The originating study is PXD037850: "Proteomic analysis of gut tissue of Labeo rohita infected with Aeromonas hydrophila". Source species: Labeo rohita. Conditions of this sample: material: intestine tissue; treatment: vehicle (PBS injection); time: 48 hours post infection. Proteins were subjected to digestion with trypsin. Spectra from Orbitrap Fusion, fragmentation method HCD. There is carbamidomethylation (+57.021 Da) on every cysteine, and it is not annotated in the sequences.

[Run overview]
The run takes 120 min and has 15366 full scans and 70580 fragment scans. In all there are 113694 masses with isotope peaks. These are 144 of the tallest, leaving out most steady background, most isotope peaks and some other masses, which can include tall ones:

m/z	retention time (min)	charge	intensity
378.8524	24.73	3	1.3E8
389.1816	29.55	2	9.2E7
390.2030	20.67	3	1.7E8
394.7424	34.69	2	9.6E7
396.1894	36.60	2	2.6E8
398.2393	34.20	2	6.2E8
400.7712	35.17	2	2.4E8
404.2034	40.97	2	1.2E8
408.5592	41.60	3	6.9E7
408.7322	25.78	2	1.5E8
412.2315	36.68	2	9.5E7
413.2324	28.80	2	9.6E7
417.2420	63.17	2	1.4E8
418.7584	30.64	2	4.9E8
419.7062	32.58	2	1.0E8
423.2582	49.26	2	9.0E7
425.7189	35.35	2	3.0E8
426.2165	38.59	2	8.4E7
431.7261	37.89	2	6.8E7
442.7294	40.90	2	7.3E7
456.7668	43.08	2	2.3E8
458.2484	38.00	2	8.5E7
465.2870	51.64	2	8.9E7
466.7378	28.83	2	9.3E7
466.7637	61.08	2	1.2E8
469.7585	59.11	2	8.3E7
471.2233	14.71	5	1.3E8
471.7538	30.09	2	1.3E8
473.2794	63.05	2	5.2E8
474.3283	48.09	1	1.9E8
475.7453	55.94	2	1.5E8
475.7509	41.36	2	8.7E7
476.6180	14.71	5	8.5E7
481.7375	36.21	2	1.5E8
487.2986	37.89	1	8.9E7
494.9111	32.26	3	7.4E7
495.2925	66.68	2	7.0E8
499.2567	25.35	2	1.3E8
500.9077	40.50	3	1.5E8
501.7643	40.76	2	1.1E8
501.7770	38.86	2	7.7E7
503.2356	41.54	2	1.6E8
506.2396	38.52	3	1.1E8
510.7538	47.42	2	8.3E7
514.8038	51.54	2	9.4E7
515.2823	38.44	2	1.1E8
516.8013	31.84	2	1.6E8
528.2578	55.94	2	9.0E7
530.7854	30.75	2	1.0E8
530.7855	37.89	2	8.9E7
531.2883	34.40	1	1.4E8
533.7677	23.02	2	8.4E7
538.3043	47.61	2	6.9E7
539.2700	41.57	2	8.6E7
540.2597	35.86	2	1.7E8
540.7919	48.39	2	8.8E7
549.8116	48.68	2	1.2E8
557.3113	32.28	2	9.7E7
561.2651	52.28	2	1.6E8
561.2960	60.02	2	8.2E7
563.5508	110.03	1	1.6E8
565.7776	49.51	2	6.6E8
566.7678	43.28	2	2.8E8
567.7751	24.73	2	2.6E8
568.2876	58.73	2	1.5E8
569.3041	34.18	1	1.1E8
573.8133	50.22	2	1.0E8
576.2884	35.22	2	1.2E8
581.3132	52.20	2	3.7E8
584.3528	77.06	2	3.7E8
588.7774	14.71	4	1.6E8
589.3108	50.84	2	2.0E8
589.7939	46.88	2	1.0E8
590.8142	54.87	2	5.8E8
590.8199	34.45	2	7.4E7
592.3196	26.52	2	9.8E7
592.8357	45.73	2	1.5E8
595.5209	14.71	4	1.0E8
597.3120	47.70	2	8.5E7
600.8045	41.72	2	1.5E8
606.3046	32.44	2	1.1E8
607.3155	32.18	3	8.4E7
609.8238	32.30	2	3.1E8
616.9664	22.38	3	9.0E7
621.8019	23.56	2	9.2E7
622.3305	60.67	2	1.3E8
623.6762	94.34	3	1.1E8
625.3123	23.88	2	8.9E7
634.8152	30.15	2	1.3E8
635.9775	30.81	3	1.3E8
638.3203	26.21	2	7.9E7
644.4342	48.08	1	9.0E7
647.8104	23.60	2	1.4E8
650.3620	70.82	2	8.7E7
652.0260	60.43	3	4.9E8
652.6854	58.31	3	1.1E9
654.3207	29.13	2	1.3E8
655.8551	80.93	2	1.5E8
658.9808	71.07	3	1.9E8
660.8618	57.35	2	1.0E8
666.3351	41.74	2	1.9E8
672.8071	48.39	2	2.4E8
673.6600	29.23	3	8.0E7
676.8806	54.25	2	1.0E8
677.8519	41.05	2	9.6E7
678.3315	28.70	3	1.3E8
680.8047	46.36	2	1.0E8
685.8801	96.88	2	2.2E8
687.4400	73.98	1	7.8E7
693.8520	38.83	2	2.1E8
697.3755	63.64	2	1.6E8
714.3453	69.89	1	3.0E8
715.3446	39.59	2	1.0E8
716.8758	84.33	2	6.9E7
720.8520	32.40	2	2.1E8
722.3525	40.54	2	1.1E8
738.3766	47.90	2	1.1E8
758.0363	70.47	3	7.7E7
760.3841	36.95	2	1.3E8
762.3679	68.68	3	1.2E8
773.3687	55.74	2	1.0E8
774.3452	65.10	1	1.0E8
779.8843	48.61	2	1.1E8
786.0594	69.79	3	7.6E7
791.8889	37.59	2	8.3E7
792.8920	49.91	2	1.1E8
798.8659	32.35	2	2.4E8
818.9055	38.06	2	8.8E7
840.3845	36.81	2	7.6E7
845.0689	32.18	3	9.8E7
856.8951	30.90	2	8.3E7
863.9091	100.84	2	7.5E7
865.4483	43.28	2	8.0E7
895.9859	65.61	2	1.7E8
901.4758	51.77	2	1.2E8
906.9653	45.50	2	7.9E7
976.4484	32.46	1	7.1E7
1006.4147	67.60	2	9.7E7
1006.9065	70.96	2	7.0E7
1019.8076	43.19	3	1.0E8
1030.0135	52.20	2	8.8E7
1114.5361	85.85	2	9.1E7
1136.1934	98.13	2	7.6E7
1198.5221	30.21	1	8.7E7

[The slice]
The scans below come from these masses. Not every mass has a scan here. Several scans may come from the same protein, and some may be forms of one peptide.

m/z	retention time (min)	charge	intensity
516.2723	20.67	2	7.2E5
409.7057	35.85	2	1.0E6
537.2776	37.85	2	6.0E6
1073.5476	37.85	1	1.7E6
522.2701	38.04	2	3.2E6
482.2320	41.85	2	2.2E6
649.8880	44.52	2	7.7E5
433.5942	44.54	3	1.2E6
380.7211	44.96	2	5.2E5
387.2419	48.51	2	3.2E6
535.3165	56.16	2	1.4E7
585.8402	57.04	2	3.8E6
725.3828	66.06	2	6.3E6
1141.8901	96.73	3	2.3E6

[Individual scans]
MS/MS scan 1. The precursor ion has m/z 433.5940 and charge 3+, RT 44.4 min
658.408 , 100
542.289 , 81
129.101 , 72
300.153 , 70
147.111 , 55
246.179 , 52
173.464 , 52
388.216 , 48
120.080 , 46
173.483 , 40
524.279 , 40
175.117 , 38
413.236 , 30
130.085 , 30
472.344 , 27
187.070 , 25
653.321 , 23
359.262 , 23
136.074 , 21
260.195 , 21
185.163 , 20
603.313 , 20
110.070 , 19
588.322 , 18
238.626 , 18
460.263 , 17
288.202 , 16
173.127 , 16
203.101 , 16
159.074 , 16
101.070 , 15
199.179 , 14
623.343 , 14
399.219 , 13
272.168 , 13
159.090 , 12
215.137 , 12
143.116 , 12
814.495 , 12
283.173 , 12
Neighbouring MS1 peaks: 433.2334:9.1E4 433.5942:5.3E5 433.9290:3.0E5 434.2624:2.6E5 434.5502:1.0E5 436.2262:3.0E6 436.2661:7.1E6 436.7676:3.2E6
Proposed peptide: KTTGPGVGELIVK [99%]
Ion assignments:
y6	658.408
b6	542.289
y1-H2O	129.101
int(GEL)	300.153
y1	147.111
y2	246.179
b4	388.216
b6-H2O	524.279
int(GELI)	413.236
y1-NH3	130.085
y4	472.344
int(GE)	187.070
y3	359.262
int(TT)	203.101
int(TG)	159.074
b7-H2O	623.343
int(VGEL)	399.219
y8	814.495

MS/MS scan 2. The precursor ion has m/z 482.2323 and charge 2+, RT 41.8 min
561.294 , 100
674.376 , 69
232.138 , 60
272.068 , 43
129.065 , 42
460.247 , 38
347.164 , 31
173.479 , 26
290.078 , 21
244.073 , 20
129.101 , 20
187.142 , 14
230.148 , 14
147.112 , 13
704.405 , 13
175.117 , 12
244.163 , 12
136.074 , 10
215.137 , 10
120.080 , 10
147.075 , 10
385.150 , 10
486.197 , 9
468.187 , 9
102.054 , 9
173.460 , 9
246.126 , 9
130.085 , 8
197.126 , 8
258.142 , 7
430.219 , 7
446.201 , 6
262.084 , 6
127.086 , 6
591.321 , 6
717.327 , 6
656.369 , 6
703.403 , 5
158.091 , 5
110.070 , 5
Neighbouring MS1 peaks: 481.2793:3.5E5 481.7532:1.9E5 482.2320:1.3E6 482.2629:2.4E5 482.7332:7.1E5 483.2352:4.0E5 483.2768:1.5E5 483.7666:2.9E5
Proposed peptide: ECLTLDGR [99%]
Ion assignments:
y5	561.294
y6	674.376
y2	232.138
b2-H2O	272.068
y4	460.247
y3	347.164
b2	290.078
int(LT-CO)	187.142
y1	175.117
int(LT)	215.137
b3-H2O	385.150
b4-H2O	486.197
a1	102.054
int(LT-H2O)	197.126
a2	262.084
y6-H2O	656.369
y1-NH3	158.091

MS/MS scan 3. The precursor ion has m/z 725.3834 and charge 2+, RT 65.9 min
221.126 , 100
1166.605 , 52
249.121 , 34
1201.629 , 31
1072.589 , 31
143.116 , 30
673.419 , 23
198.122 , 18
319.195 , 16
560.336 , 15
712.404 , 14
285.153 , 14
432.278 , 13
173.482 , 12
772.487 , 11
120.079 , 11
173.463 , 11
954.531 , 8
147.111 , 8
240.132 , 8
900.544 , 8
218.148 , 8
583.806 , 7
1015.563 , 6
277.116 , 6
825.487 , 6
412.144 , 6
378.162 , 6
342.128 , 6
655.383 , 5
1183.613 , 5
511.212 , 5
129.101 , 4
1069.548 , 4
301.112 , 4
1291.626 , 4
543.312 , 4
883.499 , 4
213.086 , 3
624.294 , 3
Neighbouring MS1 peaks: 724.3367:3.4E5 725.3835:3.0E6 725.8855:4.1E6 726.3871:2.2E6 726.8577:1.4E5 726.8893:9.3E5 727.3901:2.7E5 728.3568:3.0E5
Proposed peptide: TFEGDQVLQITAK [99%]
Ion assignments:
a2	221.126
b2	249.121
y11	1201.629
y10	1072.589
y6	673.419
y3	319.195
y5	560.336
y4	432.278
y7	772.487
imm. F	120.079
y1	147.111
y8	900.544
y2	218.148
y9	1015.563
int(FE)	277.116
b3	378.162
y11-H2O	1183.613
y1-H2O	129.101
int(GDQ)	301.112
y5-NH3	543.312

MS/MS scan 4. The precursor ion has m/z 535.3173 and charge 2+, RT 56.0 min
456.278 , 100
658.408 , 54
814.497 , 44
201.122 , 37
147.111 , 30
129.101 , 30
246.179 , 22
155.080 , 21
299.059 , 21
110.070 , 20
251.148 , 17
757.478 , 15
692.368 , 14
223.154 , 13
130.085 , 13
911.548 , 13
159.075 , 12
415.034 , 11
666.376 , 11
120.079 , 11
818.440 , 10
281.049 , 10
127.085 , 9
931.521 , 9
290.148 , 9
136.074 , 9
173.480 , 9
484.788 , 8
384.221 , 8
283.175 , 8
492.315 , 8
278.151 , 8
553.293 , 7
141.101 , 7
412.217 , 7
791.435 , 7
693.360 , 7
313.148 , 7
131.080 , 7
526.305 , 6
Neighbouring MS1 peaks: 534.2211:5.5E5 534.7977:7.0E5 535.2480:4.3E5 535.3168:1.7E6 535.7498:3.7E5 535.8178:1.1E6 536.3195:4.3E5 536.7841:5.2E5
Compared with scan 1, this peptide measures about 229.14 Da lighter. Shared peaks include scan 1's y1, y2, y6 and y8. Shifted by that mass: that scan's b4 to 159.075 (b2 here), b6 to 313.148 (b4 here).
Proposed peptide: TGPGVGELIVK [99%]
Ion assignments:
y9++	456.278
y6	658.408
y8	814.497
y1	147.111
y1-H2O	129.101
y2	246.179
int(GP)	155.080
y7	757.478
y1-NH3	130.085
y9	911.548
b2	159.075
int(GP-CO)	127.085
y10++	484.788
a5	384.221
int(PGVGEL)	553.293
b5	412.217
b4	313.148
a2	131.080
parent-H2O++	526.305
Probable co-eluting peptide: HLNVLDVMK (2+), giving b2 251.148, y2 278.151, b6 692.368, b7 791.435, y7 818.440, y8 931.521

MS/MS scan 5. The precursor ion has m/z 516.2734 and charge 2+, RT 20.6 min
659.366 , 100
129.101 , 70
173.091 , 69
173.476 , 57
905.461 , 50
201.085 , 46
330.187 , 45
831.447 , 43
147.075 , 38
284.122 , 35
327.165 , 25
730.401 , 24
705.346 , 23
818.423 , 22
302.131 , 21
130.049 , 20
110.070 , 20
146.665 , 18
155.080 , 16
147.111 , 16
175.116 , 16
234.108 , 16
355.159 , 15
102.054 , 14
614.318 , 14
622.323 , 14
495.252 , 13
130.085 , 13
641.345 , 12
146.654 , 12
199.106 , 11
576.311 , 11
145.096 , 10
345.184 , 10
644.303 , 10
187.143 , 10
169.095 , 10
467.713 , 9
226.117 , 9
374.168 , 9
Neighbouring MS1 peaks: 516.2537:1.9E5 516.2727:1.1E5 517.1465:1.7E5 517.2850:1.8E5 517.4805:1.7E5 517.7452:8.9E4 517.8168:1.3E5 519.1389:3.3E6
Proposed peptide: AETAPTAAATK [90%]
Ion assignments:
y7	659.366
y1-H2O	129.101
a2	173.091
b2	201.085
y7++	330.187
y9	831.447
b3-H2O	284.122
y8	730.401
b3	302.131
y1	147.111
b4-H2O	355.159
imm. E	102.054
y1-NH3	130.085
int(PT)	199.106
int(AP)	169.095

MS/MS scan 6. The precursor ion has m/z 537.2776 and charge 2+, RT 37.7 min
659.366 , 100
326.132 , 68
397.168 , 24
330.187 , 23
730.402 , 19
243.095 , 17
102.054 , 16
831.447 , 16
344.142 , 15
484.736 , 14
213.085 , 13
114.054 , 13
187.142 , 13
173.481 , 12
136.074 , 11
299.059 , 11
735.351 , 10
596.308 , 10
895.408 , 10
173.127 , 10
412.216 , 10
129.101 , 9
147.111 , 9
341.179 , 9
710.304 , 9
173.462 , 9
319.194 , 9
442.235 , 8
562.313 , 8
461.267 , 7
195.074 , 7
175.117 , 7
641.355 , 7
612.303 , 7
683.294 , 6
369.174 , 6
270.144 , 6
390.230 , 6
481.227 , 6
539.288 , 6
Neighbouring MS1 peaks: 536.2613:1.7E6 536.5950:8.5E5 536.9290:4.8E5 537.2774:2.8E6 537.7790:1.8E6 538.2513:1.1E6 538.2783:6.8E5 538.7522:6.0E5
Compared with scan 5, the neutral mass is about 42.01 Da heavier. Shared peaks include that scan's y1, y7, y7++, y8 and y9. Moved by the same mass: scan 5's b2 to 243.095, b3 to 344.142.
Proposed peptide: (ac)-AETAPTAAATK [99%]
Ion assignments:
y7	659.366
b3-H2O	326.132
b4-H2O	397.168
y7++	330.187
y8	730.402
b2	243.095
imm. E	102.054
y9	831.447
b3	344.142
b1	114.054
int(PTAAA)	412.216
y1-H2O	129.101
y1	147.111
int(APTA)	341.179
y3	319.194
y6	562.313
y5	461.267
y7-H2O	641.355
int(TAP)	270.144
y4	390.230

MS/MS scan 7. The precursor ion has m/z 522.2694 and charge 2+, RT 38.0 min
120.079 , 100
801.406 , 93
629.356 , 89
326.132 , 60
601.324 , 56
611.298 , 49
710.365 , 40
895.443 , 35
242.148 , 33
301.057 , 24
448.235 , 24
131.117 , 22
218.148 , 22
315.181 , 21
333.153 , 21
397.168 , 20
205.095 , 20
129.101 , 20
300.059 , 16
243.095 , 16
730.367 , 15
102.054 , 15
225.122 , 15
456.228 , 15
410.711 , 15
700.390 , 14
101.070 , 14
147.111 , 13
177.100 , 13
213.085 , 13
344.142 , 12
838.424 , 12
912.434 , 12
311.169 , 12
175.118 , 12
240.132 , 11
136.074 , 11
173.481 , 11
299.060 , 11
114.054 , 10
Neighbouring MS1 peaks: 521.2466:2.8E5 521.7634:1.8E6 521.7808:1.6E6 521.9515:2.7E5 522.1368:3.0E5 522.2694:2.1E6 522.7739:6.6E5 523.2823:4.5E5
Proposed peptide: FGQVYTEAK at M+1 [80%]; else (ac)-AETAPAAAATK [15%]
More than one peptide fits the precursor and some of the fragments.
Ion assignments, assuming the first:
imm. F	120.079
y5	611.298
y6	710.365
y8	895.443
y4	448.235
y2	218.148
b3	333.153
b2	205.095
y1-H2O	129.101
imm. E	102.054
y7-H2O++	410.711
imm. Q	101.070
y1	147.111
a2	177.100
y7	838.424
imm. Y	136.074

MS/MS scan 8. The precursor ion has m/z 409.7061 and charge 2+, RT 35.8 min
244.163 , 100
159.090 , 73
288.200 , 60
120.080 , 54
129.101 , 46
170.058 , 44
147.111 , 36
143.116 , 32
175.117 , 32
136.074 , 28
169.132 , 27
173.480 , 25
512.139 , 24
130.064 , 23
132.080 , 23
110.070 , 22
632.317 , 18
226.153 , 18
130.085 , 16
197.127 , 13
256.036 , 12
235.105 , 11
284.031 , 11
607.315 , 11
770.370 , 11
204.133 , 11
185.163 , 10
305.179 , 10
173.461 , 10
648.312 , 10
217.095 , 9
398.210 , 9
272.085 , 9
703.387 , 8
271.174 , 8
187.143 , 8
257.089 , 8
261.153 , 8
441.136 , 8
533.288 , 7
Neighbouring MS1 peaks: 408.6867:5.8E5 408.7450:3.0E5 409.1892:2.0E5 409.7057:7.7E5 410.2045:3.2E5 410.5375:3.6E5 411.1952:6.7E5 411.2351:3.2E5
Proposed peptide: WSDSVPK [90%]
Ion assignments:
y2	244.163
imm. W	159.090
y1-H2O	129.101
y1	147.111
y6	632.317
y2-H2O	226.153
y1-NH3	130.085

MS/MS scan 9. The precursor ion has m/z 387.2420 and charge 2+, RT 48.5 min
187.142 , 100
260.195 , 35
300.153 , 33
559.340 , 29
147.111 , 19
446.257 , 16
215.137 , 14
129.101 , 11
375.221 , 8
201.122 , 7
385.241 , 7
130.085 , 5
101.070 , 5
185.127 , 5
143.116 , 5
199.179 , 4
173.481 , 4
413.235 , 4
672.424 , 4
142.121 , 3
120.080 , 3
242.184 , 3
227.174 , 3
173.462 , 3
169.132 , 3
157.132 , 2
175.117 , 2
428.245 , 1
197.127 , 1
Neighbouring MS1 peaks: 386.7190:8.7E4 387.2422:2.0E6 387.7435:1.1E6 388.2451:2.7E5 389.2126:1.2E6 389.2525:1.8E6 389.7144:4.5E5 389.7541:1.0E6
Proposed peptide: TLIADIK [99%]
Ion assignments:
a2	187.142
y2	260.195
int(IAD)	300.153
y5	559.340
y1	147.111
y4	446.257
b2	215.137
y1-H2O	129.101
y3	375.221
y1-NH3	130.085
int(IA)	185.127
int(LI-CO)	199.179
int(LIAD)	413.235
y6	672.424
y2-H2O	242.184
int(LI)	227.174
int(IA-CO)	157.132
y4-H2O	428.245
b2-H2O	197.127

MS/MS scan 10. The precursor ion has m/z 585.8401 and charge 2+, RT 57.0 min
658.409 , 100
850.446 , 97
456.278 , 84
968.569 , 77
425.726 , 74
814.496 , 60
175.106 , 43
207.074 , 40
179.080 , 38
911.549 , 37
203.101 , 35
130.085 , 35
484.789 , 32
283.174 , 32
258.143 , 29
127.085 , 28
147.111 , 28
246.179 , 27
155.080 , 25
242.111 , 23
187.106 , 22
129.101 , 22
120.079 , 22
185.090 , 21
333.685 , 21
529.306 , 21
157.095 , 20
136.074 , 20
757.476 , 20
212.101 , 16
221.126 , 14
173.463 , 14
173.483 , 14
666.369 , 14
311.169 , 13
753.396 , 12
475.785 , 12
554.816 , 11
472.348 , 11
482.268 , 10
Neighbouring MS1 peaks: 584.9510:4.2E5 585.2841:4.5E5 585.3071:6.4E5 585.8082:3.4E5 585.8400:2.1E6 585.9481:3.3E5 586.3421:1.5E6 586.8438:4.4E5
Compared with scan 4, this peptide measures about 101.05 Da heavier. The peaks in common include scan 4's y1, y2, y6, y7, y8, y9, y9++ and y10++.
Proposed peptide: TTGPGVGELIVK [99%]
Ion assignments:
y6	658.409
y9++	456.278
y10	968.569
y8	814.496
a2	175.106
y9	911.549
b2	203.101
y1-NH3	130.085
y10++	484.789
int(GP-CO)	127.085
y1	147.111
y2	246.179
int(GP)	155.080
b3-H2O	242.111
y1-H2O	129.101
b2-H2O	185.090
int(GV)	157.095
y7	757.476
int(GPG)	212.101
int(GPGV)	311.169
y10-H2O++	475.785
y4	472.348

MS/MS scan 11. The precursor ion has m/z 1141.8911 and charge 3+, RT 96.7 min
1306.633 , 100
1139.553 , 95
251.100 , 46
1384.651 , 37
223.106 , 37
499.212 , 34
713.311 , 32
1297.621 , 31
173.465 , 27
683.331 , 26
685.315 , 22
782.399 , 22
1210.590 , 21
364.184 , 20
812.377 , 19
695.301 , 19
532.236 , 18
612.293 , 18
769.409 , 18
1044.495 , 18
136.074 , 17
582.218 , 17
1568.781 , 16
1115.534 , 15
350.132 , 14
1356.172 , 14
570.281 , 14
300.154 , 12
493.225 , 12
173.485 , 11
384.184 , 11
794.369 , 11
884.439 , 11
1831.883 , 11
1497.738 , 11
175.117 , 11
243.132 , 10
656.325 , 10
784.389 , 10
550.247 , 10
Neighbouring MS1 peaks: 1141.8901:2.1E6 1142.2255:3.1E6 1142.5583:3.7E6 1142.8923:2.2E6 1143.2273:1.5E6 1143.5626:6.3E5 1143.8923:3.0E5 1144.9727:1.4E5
Proposed peptide: SYIEGYVPSQADIAVFDALSSAPSADLCHALR [99%]
Ion assignments:
y25++	1306.633
y10	1139.553
b2	251.100
y13	1384.651
a2	223.106
int(PSQAD)	499.212
b6	713.311
y12	1297.621
a6	685.315
y11	1210.590
b3	364.184
b7	812.377
b6-H2O	695.301
b5-H2O	532.236
int(PSQADI)	612.293
y6	769.409
imm. Y	136.074
y15	1568.781
int(EGY)	350.132
y26++	1356.172
y10++	570.281
int(IEG)	300.154
b4	493.225
int(PSQA)	384.184
b7-H2O	794.369
y7	884.439
y14	1497.738
y1	175.117
int(IE)	243.132
y5	656.325
b5	550.247

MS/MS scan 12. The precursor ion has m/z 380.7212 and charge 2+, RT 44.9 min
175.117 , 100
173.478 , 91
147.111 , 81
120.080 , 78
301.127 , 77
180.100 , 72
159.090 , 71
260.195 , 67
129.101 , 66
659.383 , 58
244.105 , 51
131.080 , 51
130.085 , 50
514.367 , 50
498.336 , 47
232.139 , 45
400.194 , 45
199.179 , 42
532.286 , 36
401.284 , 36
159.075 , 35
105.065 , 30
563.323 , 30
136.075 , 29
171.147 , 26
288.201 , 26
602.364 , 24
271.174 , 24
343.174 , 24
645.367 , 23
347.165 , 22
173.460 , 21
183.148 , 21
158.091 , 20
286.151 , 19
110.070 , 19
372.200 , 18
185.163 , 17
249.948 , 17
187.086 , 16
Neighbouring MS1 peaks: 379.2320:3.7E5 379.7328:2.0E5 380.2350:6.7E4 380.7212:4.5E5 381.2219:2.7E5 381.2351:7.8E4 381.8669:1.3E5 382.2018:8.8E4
Proposed peptide: TGGWVIK [95%]
Ion assignments:
y1	147.111
int(GGW)	301.127
imm. W	159.090
y2	260.195
y1-H2O	129.101
y6	659.383
a2	131.080
y1-NH3	130.085
int(GGWV)	400.194
b2	159.075
y5	602.364
int(GWV)	343.174

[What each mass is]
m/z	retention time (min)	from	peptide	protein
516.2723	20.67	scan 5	AETAPTAAATK	a variant or close relative of Histone H1 (A0A498MX99)
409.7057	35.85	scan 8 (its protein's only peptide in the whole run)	WSDSVPK	Complement factor H (A0ABQ8LI30) (rests on one peptide)
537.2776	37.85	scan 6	(ac)-AETAPTAAATK	a variant or close relative of Histone H1 (A0A498MX99)
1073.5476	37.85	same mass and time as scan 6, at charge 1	(ac)-AETAPTAAATK	a variant or close relative of Histone H1 (A0A498MX99)
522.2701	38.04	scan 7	FGQVYTEAK at M+1 (uncertain)	-
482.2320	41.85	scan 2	ECLTLDGR	Erythroid membrane-associated protein (A0ABQ8LLX4)
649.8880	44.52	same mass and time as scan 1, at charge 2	KTTGPGVGELIVK	Histone H1 (A0A498MX99)
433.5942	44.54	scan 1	KTTGPGVGELIVK	Histone H1 (A0A498MX99)
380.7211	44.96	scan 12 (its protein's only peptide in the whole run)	TGGWVIK	3 beta-hydroxysteroid dehydrogenase type 7-like protein (A0A498NQ52) (rests on one peptide)
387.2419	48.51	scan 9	TLIADIK	Erythroid membrane-associated protein (A0ABQ8LLX4)
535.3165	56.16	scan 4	TGPGVGELIVK	Histone H1 (A0A498MX99)
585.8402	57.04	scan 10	TTGPGVGELIVK	Histone H1 (A0A498MX99)
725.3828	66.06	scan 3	TFEGDQVLQITAK	Carboxypeptidase A1 (A0A498NX28)
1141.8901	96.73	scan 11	SYIEGYVPSQADIAVFDALSSAPSADLCHALR	Elongation factor 1-beta (A0A498NP09)

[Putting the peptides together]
- Scans 1, 4, 5, 6 and 10: 4 peptides of Histone H1 (ROHU_006938, A0A498MX99) or of its close relatives.
- Scans 2 and 9: 2 peptides of Erythroid membrane-associated protein (H4Q32_000707, A0ABQ8LLX4). These scans cover residues 4-10 and 21-28 of its 90 residues.